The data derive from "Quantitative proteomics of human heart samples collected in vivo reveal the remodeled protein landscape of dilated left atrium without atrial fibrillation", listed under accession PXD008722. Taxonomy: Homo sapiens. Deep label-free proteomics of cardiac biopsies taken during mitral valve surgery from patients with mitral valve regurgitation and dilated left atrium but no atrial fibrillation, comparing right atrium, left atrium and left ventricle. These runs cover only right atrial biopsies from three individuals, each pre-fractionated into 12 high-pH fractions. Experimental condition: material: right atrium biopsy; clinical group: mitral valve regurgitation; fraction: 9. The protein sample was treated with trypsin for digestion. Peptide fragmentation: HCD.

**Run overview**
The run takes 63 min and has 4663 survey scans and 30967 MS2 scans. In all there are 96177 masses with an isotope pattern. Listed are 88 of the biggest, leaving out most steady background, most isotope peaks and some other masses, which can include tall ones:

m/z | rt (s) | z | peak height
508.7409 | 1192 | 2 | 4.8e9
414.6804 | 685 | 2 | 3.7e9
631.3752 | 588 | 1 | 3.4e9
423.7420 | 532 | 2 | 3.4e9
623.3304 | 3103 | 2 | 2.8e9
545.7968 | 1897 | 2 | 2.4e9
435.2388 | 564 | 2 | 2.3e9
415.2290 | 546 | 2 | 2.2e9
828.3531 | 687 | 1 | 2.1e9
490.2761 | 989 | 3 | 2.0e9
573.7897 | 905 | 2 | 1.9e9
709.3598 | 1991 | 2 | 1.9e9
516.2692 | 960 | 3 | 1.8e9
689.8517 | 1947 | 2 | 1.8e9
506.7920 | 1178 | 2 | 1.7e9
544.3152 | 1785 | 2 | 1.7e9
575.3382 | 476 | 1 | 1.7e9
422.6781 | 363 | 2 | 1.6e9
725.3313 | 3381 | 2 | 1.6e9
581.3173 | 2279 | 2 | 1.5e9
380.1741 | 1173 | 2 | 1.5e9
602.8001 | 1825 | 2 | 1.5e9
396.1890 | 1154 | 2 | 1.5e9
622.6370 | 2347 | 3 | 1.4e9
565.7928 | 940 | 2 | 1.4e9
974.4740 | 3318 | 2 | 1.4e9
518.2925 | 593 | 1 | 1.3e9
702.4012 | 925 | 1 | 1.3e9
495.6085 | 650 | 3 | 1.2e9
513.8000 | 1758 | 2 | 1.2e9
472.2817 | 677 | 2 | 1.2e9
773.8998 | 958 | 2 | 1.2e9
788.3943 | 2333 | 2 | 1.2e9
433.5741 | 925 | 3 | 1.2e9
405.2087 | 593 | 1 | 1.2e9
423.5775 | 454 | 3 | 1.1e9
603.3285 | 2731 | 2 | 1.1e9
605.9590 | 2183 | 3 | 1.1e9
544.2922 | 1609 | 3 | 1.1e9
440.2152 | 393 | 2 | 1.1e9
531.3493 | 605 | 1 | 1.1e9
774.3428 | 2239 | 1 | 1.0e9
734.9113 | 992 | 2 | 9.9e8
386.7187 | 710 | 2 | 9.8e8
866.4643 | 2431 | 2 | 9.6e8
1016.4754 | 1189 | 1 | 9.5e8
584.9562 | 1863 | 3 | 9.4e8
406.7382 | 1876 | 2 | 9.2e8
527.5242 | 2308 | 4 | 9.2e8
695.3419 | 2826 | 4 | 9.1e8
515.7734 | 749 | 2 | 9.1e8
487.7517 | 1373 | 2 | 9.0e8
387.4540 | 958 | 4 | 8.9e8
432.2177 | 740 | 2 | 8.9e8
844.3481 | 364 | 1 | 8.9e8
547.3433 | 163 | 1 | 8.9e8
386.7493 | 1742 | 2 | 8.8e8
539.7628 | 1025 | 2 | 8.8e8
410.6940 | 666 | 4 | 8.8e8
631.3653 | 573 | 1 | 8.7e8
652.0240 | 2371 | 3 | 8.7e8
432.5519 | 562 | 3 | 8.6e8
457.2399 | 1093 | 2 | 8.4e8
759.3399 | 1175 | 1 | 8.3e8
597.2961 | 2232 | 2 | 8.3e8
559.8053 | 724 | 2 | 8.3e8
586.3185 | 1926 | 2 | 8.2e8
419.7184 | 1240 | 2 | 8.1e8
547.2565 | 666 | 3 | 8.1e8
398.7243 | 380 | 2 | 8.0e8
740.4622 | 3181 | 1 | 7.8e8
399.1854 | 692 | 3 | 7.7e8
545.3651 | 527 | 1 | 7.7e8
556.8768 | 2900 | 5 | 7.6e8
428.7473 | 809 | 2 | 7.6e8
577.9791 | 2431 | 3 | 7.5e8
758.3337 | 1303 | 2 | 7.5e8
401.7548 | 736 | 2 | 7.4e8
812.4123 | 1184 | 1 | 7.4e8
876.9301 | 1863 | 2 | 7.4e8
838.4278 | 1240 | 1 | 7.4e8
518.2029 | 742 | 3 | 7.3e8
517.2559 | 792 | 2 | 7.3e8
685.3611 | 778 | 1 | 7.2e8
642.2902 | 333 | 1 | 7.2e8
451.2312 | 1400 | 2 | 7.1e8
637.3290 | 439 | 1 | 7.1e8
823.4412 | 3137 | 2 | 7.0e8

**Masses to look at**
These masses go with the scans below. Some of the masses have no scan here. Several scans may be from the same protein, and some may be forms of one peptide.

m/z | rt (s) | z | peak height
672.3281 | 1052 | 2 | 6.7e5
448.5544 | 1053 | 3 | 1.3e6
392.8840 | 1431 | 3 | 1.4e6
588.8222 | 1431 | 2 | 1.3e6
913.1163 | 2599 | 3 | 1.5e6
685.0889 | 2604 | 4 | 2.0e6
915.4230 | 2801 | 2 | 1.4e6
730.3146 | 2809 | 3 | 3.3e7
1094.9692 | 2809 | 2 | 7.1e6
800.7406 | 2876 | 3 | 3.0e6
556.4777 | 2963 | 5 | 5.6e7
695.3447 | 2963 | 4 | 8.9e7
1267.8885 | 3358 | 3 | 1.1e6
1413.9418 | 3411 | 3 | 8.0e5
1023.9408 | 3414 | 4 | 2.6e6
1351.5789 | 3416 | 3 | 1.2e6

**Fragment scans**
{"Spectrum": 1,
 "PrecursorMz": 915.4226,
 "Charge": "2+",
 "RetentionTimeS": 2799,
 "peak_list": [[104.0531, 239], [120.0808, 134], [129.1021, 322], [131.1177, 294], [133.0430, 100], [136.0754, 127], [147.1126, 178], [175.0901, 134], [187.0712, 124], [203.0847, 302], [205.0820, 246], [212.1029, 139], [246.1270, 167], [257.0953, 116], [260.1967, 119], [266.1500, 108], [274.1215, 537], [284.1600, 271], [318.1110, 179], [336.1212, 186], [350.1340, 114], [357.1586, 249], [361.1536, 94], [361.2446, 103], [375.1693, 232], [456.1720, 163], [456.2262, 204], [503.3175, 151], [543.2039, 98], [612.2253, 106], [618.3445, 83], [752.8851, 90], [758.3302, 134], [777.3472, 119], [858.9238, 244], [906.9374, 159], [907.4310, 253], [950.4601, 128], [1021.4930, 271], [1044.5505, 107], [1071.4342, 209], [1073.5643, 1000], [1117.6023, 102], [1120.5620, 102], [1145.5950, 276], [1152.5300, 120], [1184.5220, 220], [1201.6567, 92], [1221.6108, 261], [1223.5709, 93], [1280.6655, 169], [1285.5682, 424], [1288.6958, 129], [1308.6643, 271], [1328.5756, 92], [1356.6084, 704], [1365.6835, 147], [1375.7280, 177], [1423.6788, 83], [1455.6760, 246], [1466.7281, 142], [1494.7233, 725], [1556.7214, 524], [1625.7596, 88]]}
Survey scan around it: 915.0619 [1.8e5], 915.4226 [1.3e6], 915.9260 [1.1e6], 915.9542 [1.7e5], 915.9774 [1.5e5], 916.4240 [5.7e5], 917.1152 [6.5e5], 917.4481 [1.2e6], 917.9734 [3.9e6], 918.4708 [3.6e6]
Top hit: LC[+57.0215]TVATLRETYGEMAD
Conf.: confident, 99%
Not ruled out: nothing close
Labelled peaks: 205.0820 y2 | 336.1212 y3 | 1071.4342 y9 | 1184.5220 y10 | 1285.5682 y11 | 1356.6084 y12 | 1455.6760 y13 | 1556.7214 y14 | 274.1215 b2 | 375.1693 b3 | 1044.5505 b9 | 1145.5950 b10 | 1308.6643 b11 | 1365.6835 b12 | 1494.7233 b13 | 1625.7596 b14 | 187.0712 y2-H2O | 318.1110 y3-H2O | 357.1586 b3-H2O | 456.2262 b4-H2O | 246.1270 a2 | 1117.6023 a10 | 1280.6655 a11 | 1466.7281 a13 | 175.0901 internal MA-CO | 203.0847 internal MA | 350.1340 internal YGE | 361.1536 internal C[+57.0215]TV | 104.0531 immonium M | 133.0430 immonium C(cam) | 136.0754 immonium Y

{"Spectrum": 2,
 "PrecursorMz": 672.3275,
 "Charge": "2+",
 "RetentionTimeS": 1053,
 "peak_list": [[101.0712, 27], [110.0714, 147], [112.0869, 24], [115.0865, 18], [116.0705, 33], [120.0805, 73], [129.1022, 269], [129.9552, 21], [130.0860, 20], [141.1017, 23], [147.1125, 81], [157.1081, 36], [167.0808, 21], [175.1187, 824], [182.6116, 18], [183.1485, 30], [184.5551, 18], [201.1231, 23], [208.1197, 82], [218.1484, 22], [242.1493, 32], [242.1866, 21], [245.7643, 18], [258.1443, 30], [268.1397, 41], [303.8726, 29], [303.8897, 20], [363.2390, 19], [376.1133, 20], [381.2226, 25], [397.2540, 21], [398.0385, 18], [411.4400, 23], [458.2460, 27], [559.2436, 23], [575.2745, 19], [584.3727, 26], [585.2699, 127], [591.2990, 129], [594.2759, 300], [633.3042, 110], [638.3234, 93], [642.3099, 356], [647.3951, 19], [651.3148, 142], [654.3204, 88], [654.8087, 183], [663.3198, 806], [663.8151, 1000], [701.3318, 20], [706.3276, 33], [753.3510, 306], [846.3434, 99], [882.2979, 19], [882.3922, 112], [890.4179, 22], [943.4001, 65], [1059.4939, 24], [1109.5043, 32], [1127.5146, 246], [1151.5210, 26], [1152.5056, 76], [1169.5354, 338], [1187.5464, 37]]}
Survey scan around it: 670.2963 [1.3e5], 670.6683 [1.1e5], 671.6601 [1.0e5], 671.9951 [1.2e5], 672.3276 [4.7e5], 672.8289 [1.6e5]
Top hit: [-17.0265]-QRLQEDEMRR
Conf.: confident, 98%
Not ruled out: nothing close
Labelled peaks: 175.1187 y1 | 591.2990 y4 | 706.3276 y5 | 268.1397 b2 | 381.2226 b3 | 638.3234 b5 | 753.3510 b6 | 882.3922 b7 | 1169.5354 b9 | 585.2699 b9++ | 157.1081 y1-H2O | 1059.4939 y8-NH3 | 1151.5210 b9-H2O | 1152.5056 b9-NH3 | 663.3198 prec-H2O++ | 663.8151 prec-NH3++ | 242.1493 internal LQ | 376.1133 internal DEM | 101.0712 immonium Q | 112.0869 immonium R-NH3

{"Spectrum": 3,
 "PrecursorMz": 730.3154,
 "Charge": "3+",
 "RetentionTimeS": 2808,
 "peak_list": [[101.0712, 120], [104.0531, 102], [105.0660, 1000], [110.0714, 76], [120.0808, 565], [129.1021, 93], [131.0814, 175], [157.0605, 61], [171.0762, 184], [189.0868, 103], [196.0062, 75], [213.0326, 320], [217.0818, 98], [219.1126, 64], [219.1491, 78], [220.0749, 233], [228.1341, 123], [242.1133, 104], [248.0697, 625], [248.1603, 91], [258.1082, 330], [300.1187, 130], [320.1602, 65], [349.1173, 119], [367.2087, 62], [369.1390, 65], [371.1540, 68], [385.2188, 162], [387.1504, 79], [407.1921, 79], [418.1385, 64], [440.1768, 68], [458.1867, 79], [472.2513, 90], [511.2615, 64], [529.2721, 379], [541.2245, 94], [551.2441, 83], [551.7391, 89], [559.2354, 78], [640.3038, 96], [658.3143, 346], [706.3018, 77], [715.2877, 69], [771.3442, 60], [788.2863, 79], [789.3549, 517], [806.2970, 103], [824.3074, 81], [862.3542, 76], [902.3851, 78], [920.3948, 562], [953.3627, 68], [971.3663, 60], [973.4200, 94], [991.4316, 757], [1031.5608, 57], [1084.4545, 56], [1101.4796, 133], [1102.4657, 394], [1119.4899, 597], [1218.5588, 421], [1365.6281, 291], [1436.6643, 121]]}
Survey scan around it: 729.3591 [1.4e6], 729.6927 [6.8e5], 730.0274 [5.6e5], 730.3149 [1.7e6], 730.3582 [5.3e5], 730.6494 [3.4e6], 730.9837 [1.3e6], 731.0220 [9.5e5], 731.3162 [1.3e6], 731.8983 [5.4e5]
Top hit: SC[+57.0215]TSESTAFVQAMMEGSHTK
Conf.: confident, 99%
Not ruled out: nothing close
Labelled peaks: 248.1603 y2 | 385.2188 y3 | 472.2513 y4 | 529.2721 y5 | 658.3143 y6 | 789.3549 y7 | 920.3948 y8 | 991.4316 y9 | 1119.4899 y10 | 1218.5588 y11 | 1365.6281 y12 | 1436.6643 y13 | 248.0697 b2 | 349.1173 b3 | 824.3074 b8 | 129.1021 y1-H2O | 367.2087 y3-H2O | 511.2615 y5-H2O | 640.3038 y6-H2O | 771.3442 y7-H2O | 902.3851 y8-H2O | 973.4200 y9-H2O | 1101.4796 y10-H2O | 1102.4657 y10-NH3 | 551.2441 y10-H2O++ | 551.7391 y10-NH3++ | 418.1385 b4-H2O | 806.2970 b8-H2O | 953.3627 b9-H2O | 220.0749 a2 | 171.0762 internal TS-H2O | 189.0868 internal TS | 217.0818 internal SE | 219.1126 internal AF | 228.1341 internal VQ | 320.1602 internal TAF | 407.1921 internal STAF | 101.0712 immonium Q | 104.0531 immonium M | 110.0714 immonium H | 120.0808 immonium F

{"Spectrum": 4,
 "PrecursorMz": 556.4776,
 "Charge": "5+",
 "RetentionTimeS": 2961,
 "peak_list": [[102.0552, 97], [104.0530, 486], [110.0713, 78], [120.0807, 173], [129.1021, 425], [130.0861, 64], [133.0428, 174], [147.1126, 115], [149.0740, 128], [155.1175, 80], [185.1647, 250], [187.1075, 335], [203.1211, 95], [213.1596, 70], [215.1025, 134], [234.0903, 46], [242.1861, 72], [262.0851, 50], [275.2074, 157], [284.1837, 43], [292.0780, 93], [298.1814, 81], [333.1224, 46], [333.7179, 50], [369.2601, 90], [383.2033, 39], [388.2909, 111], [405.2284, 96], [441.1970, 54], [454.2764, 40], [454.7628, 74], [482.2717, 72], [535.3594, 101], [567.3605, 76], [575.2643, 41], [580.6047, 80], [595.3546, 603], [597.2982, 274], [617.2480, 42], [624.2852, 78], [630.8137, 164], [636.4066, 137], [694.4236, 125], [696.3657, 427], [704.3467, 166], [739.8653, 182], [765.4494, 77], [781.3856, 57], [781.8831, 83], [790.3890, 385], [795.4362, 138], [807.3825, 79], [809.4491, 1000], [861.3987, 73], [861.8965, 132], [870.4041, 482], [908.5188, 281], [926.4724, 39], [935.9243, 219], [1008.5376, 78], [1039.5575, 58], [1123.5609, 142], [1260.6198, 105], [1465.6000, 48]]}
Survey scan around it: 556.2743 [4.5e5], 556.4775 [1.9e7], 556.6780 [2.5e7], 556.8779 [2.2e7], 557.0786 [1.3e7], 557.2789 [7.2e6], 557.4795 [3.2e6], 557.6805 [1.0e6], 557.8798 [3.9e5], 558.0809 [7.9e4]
Top hit: LVRPEVDVMC[+57.0215]TAFHDNEETFLKK
Conf.: confident, 99%
Not ruled out: nothing close
Labelled peaks: 147.1126 y1 | 275.2074 y2 | 388.2909 y3 | 535.3594 y4 | 636.4066 y5 | 765.4494 y6 | 1008.5376 y8 | 1123.5609 y9 | 1260.6198 y10 | 630.8137 y10++ | 704.3467 y11++ | 739.8653 y12++ | 790.3890 y13++ | 870.4041 y14++ | 580.6047 y14+++ | 935.9243 y15++ | 624.2852 y15+++ | 213.1596 b2 | 369.2601 b3 | 595.3546 b5 | 298.1814 b5++ | 694.4236 b6 | 809.4491 b7 | 405.2284 b7++ | 908.5188 b8 | 454.7628 b8++ | 1039.5575 b9 | 129.1021 y1-H2O | 130.0861 y1-NH3 | 781.3856 y13-H2O++ | 781.8831 y13-NH3++ | 861.3987 y14-H2O++ | 861.8965 y14-NH3++ | 185.1647 a2 | 567.3605 a5 | 187.1075 internal VD-CO | 215.1025 internal VD | 234.0903 internal C[+57.0215]T-CO | 242.1861 internal LK | 262.0851 internal C[+57.0215]T | 292.0780 internal MC[+57.0215] | 333.1224 internal C[+57.0215]TA | 383.2033 internal RPE | 441.1970 internal PEVD | 482.2717 internal VRPE | 102.0552 immonium E | 104.0530 immonium M | 110.0713 immonium H | 120.0807 immonium F | 133.0428 immonium C(cam)

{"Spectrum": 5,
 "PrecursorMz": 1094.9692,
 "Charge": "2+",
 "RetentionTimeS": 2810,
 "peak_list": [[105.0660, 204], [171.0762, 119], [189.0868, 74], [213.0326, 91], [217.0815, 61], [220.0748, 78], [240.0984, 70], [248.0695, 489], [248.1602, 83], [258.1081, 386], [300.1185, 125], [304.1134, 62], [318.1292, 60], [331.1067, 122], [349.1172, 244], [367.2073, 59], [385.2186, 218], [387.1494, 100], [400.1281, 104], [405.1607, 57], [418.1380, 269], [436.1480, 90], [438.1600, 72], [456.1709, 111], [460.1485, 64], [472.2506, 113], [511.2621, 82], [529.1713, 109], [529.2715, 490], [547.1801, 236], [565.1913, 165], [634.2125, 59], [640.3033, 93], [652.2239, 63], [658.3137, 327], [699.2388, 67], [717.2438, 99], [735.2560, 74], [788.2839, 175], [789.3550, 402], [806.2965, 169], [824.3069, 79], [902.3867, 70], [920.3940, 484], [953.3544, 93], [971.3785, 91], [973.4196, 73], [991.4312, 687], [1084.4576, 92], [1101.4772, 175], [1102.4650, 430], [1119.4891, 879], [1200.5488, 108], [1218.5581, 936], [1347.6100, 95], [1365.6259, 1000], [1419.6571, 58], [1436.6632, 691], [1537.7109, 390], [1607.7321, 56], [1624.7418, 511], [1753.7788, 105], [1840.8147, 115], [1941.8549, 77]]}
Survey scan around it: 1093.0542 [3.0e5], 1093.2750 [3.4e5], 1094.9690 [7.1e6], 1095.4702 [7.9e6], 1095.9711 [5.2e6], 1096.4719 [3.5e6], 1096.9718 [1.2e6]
Same neutral mass as scan 3, in a different charge state and at about the same time. The peaks in common include that scan's y6, y7, y8, y9, y10, y11, y12 and y13.
Top hit: SC[+57.0215]TSESTAFVQAMMEGSHTK
Conf.: confident, 99%
Not ruled out: nothing close
Labelled peaks: 248.1602 y2 | 385.2186 y3 | 472.2506 y4 | 529.2715 y5 | 658.3137 y6 | 789.3550 y7 | 920.3940 y8 | 991.4312 y9 | 1119.4891 y10 | 1218.5581 y11 | 1365.6259 y12 | 1436.6632 y13 | 1537.7109 y14 | 1624.7418 y15 | 1753.7788 y16 | 1840.8147 y17 | 1941.8549 y18 | 248.0695 b2 | 349.1172 b3 | 436.1480 b4 | 565.1913 b5 | 652.2239 b6 | 824.3069 b8 | 971.3785 b9 | 367.2073 y3-H2O | 511.2621 y5-H2O | 640.3033 y6-H2O | 902.3867 y8-H2O | 973.4196 y9-H2O | 1101.4772 y10-H2O | 1102.4650 y10-NH3 | 1200.5488 y11-H2O | 1347.6100 y12-H2O | 331.1067 b3-H2O | 418.1380 b4-H2O | 547.1801 b5-H2O | 634.2125 b6-H2O | 735.2560 b7-H2O | 806.2965 b8-H2O | 220.0748 a2 | 171.0762 internal TS-H2O | 189.0868 internal TS | 217.0815 internal SE | 300.1185 internal TSE-H2O | 304.1134 internal SES | 318.1292 internal TSE | 405.1607 internal TSES

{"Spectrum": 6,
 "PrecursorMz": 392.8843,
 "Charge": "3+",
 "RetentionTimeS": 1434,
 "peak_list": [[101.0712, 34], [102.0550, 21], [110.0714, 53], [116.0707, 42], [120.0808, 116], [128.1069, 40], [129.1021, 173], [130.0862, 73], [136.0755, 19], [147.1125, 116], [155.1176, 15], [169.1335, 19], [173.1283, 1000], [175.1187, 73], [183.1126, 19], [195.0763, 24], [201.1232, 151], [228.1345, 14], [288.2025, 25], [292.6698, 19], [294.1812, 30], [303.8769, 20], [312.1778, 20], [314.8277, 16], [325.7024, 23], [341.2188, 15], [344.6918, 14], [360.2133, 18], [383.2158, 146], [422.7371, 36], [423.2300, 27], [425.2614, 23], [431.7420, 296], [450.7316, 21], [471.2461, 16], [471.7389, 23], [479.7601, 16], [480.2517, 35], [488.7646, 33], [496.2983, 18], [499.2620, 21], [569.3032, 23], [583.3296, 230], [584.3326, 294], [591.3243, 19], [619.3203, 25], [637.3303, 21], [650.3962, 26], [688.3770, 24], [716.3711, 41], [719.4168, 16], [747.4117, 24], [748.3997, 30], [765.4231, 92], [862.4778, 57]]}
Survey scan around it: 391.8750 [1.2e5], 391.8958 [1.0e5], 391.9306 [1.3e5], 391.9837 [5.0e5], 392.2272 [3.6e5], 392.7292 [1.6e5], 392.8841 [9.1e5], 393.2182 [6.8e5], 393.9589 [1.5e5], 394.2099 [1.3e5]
Top hit: SLNPN[+0.9840]RVTFK
Conf.: confident, 99%
Not ruled out: nothing close
Labelled peaks: 147.1125 y1 | 294.1812 y2 | 650.3962 y5 | 325.7024 y5++ | 765.4231 y6 | 383.2158 y6++ | 862.4778 y7 | 431.7420 y7++ | 488.7646 y8++ | 201.1232 b2 | 129.1021 y1-H2O | 130.0862 y1-NH3 | 747.4117 y6-H2O | 748.3997 y6-NH3 | 422.7371 y7-H2O++ | 423.2300 y7-NH3++ | 479.7601 y8-H2O++ | 480.2517 y8-NH3++ | 183.1126 b2-H2O | 173.1283 a2 | 228.1345 internal LN | 569.3032 internal PN[+0.9840]RVT | 716.3711 internal PN[+0.9840]RVTF | 120.0808 immonium F

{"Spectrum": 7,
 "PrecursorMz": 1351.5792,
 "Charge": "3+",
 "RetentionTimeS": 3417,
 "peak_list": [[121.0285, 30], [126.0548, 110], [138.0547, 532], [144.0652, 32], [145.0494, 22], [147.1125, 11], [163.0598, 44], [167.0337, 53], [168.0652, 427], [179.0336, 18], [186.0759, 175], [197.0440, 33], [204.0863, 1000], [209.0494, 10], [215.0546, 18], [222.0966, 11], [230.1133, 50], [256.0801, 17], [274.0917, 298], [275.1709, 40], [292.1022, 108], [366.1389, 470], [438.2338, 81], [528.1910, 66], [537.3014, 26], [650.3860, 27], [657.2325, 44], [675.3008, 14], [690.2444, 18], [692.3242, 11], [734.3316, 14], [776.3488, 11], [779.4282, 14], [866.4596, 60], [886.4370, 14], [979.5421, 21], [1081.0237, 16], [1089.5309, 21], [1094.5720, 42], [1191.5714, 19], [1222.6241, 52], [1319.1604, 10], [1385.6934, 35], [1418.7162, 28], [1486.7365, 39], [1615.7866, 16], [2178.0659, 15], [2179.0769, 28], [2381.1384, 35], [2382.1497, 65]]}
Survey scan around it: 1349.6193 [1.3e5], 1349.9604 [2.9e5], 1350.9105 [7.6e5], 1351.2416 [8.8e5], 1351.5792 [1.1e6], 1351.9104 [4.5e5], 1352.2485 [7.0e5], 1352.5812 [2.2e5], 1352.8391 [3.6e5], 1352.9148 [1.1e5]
Top hit: SLTFN[+1872.6505]ETYQDISELVYGAK picked at isotope +2
Conf.: probable, 90%
Not ruled out: nothing close
Labelled peaks: 147.1125 y1 | 275.1709 y3 | 438.2338 y4 | 537.3014 y5 | 650.3860 y6 | 779.4282 y7 | 866.4596 y8 | 979.5421 y9 | 1094.5720 y10 | 1222.6241 y11 | 1385.6934 y12 | 1486.7365 y13 | 1615.7866 y14 | 692.3242 b6 | 675.3008 b6-NH3 | 776.3488 b7-NH3 | 138.0547 HexNAc fragment oxonium | 144.0652 HexNAc fragment oxonium | 168.0652 HexNAc-2H2O oxonium | 186.0759 HexNAc-H2O oxonium | 204.0863 HexNAc oxonium | 274.0917 NeuAc-H2O oxonium | 292.1022 NeuAc oxonium | 366.1389 HexHexNAc oxonium | 528.1910 Hex2HexNAc oxonium | 657.2325 HexHexNAcNeuAc oxonium | 1089.5309 Y0++ | 2178.0659 Y0 | 2381.1384 Y1 | 2179.0769 Y0 isotope | 2382.1497 Y1 isotope

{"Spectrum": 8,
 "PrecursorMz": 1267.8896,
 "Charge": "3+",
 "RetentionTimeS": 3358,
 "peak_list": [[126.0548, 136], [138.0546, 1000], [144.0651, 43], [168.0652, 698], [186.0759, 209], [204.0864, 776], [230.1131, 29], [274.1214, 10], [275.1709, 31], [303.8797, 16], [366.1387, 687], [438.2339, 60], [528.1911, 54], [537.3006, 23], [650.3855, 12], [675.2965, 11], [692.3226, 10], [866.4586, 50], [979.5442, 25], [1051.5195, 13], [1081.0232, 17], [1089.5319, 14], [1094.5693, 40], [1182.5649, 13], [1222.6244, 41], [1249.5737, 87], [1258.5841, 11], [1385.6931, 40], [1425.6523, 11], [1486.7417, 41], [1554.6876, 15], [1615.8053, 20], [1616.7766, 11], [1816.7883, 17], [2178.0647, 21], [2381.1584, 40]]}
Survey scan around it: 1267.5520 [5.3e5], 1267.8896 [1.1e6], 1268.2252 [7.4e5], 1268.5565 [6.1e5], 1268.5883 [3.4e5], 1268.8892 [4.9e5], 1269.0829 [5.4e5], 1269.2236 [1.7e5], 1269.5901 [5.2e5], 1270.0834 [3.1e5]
Top hit: unknown

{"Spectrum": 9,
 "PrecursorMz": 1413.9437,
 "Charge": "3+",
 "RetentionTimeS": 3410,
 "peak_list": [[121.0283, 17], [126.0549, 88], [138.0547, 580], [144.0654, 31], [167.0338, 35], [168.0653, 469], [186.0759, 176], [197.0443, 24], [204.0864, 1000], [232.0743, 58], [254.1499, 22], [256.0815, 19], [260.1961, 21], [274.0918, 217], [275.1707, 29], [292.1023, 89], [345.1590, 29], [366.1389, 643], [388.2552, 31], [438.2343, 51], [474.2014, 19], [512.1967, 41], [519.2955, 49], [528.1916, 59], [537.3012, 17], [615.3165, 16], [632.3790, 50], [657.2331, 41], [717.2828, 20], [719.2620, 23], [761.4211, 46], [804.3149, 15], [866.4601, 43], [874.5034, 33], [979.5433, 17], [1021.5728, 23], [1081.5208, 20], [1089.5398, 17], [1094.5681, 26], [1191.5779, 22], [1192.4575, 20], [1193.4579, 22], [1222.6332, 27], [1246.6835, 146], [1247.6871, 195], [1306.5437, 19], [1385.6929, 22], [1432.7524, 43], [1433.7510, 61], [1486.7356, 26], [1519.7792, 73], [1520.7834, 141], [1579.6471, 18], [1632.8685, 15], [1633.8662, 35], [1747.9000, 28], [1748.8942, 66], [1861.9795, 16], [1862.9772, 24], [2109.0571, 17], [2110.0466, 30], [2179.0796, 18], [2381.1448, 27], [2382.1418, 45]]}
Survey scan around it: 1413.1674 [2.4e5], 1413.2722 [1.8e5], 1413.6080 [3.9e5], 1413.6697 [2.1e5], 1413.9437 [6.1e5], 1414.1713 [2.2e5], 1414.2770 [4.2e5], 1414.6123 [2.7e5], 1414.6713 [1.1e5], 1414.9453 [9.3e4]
Top hit: SLTFN[+2059.7349]ETYQDISELVYGAK picked at isotope +2
Conf.: probable, 90%
Not ruled out: nothing close
Labelled peaks: 275.1707 y3 | 438.2343 y4 | 537.3012 y5 | 866.4601 y8 | 979.5433 y9 | 1094.5681 y10 | 1222.6332 y11 | 1385.6929 y12 | 1486.7356 y13 | 761.4211 y7-H2O | 138.0547 HexNAc fragment oxonium | 144.0654 HexNAc fragment oxonium | 168.0653 HexNAc-2H2O oxonium | 186.0759 HexNAc-H2O oxonium | 204.0864 HexNAc oxonium | 274.0918 NeuAc-H2O oxonium | 292.1023 NeuAc oxonium | 366.1389 HexHexNAc oxonium | 512.1967 HexHexNAcFuc oxonium | 528.1916 Hex2HexNAc oxonium | 657.2331 HexHexNAcNeuAc oxonium | 1089.5398 Y0++ | 2381.1448 Y1 | 2382.1418 Y1 isotope

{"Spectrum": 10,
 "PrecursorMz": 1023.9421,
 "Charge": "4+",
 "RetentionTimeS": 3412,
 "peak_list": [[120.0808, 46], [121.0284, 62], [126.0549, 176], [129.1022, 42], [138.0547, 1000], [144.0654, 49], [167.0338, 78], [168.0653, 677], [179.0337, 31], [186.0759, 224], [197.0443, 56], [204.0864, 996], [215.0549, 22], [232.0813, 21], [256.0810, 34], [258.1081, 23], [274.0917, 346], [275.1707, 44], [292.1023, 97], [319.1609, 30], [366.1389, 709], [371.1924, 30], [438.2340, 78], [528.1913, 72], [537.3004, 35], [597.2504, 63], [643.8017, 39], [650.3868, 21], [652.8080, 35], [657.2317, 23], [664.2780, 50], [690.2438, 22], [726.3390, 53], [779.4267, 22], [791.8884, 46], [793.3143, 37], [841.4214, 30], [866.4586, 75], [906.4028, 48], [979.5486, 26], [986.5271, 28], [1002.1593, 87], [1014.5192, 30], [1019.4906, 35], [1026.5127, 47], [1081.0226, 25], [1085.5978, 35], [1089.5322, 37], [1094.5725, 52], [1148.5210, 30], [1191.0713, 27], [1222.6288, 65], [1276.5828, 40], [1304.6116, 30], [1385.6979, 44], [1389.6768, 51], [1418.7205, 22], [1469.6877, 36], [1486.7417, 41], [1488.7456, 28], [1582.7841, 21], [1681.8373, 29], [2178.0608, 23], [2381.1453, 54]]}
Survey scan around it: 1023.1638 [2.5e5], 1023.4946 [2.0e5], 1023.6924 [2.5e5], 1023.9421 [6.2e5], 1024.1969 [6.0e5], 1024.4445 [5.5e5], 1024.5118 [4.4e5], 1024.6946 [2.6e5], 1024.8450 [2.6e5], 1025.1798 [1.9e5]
Top hit: SLTFN[+1913.6770]ETYQDISELVYGAK picked at isotope +1
Conf.: probable, 90%
Not ruled out: nothing close
Labelled peaks: 275.1707 y3 | 438.2340 y4 | 537.3004 y5 | 650.3868 y6 | 779.4267 y7 | 866.4586 y8 | 979.5486 y9 | 1094.5725 y10 | 1222.6288 y11 | 1385.6979 y12 | 1486.7417 y13 | 129.1022 y1-H2O | 138.0547 HexNAc fragment oxonium | 144.0654 HexNAc fragment oxonium | 168.0653 HexNAc-2H2O oxonium | 186.0759 HexNAc-H2O oxonium | 204.0864 HexNAc oxonium | 274.0917 NeuAc-H2O oxonium | 292.1023 NeuAc oxonium | 366.1389 HexHexNAc oxonium | 528.1913 Hex2HexNAc oxonium | 657.2317 HexHexNAcNeuAc oxonium | 1089.5322 Y0++ | 1191.0713 Y1++ | 2178.0608 Y0 | 2381.1453 Y1 | 120.0808 immonium F

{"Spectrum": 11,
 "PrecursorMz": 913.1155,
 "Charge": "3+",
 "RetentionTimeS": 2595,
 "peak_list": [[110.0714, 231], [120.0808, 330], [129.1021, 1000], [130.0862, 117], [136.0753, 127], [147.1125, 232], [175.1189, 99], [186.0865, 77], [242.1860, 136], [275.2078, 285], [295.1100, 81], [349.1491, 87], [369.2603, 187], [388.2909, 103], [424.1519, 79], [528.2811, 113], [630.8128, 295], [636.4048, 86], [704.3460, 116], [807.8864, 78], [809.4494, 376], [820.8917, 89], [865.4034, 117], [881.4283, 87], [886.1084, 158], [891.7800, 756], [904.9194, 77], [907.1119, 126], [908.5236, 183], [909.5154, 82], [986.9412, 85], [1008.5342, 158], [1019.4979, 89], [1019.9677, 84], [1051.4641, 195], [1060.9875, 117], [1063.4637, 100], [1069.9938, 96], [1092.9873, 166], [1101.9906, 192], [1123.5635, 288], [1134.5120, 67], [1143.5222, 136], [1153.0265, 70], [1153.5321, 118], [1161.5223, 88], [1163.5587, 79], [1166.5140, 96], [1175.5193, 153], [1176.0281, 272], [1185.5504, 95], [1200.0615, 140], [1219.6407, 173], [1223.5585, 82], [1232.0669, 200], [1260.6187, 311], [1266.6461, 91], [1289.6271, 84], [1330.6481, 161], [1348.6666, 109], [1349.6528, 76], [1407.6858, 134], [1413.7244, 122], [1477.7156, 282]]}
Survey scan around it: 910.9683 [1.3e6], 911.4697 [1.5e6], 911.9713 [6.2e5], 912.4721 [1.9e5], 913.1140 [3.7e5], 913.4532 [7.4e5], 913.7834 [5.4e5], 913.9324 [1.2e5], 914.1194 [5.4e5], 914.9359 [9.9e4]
Relative to scan 4, this peptide measures about 41.03 Da lighter. Shared peaks include scan 4's y2, y3, y5, y8, y9, y10, y10++ and y11++.
Top hit: LVRPEVDVM[+15.9949]CTAFHDNEETFLKK
Conf.: confident, 99%
Not ruled out: nothing close
Labelled peaks: 147.1125 y1 | 275.2078 y2 | 388.2909 y3 | 636.4048 y5 | 1008.5342 y8 | 1123.5635 y9 | 1260.6187 y10 | 630.8128 y10++ | 1407.6858 y11 | 704.3460 y11++ | 369.2603 b3 | 809.4494 b7 | 908.5236 b8 | 528.2811 b9++ | 1330.6481 b12 | 1477.7156 b13 | 807.8864 b14++ | 865.4034 b15++ | 986.9412 b17++ | 1051.4641 b18++ | 1101.9906 b19++ | 1175.5193 b20++ | 1232.0669 b21++ | 129.1021 y1-H2O | 130.0862 y1-NH3 | 1176.0281 y20-H2O++ | 1266.6461 b12-CH4SO | 1413.7244 b13-CH4SO | 1092.9873 b19-H2O++ | 1166.5140 b20-H2O++ | 1223.5585 b21-NH3++ | 891.7800 prec-CH4SO+++ | 907.1119 prec-H2O+++ | 242.1860 internal LK | 110.0714 immonium H | 120.0808 immonium F

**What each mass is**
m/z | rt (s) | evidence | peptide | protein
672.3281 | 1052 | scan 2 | [-17.0265]-QRLQEDEMRR | UBXN1
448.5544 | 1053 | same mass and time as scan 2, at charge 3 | [-17.0265]-QRLQEDEMRR | UBXN1
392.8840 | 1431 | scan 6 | SLNPN[+0.9840]RVTFK | SERPINC1
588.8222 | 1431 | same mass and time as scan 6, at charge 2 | SLNPN[+0.9840]RVTFK | SERPINC1
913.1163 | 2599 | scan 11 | LVRPEVDVM[+15.9949]CTAFHDNEETFLKK | ALB
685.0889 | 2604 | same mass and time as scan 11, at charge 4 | LVRPEVDVM[+15.9949]CTAFHDNEETFLKK | ALB
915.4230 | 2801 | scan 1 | LC[+57.0215]TVATLRETYGEMAD | ALB
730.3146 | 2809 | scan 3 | SC[+57.0215]TSESTAFVQAMMEGSHTK | CPT1B
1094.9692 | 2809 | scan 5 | SC[+57.0215]TSESTAFVQAMMEGSHTK | CPT1B
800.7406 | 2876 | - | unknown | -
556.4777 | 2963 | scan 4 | LVRPEVDVMC[+57.0215]TAFHDNEETFLKK | ALB
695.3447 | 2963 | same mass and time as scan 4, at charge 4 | LVRPEVDVMC[+57.0215]TAFHDNEETFLKK | ALB
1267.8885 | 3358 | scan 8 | unknown | -
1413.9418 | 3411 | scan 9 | SLTFN[+2059.7349]ETYQDISELVYGAK picked at isotope +2 | SERPINC1
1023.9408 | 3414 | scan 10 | SLTFN[+1913.6770]ETYQDISELVYGAK picked at isotope +1 | SERPINC1
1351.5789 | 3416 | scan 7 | SLTFN[+1872.6505]ETYQDISELVYGAK picked at isotope +2 | SERPINC1

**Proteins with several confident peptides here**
- Scans 1, 4 and 11: 2 peptides of Albumin (ALB, P02768). These scans cover residues 98-113 and 139-161 of its 609 residues.
- Scans 6, 7, 9 and 10: 2 peptides of Antithrombin-III (SERPINC1, P01008). These scans cover residues 183-201 and 426-435 of its 464 residues.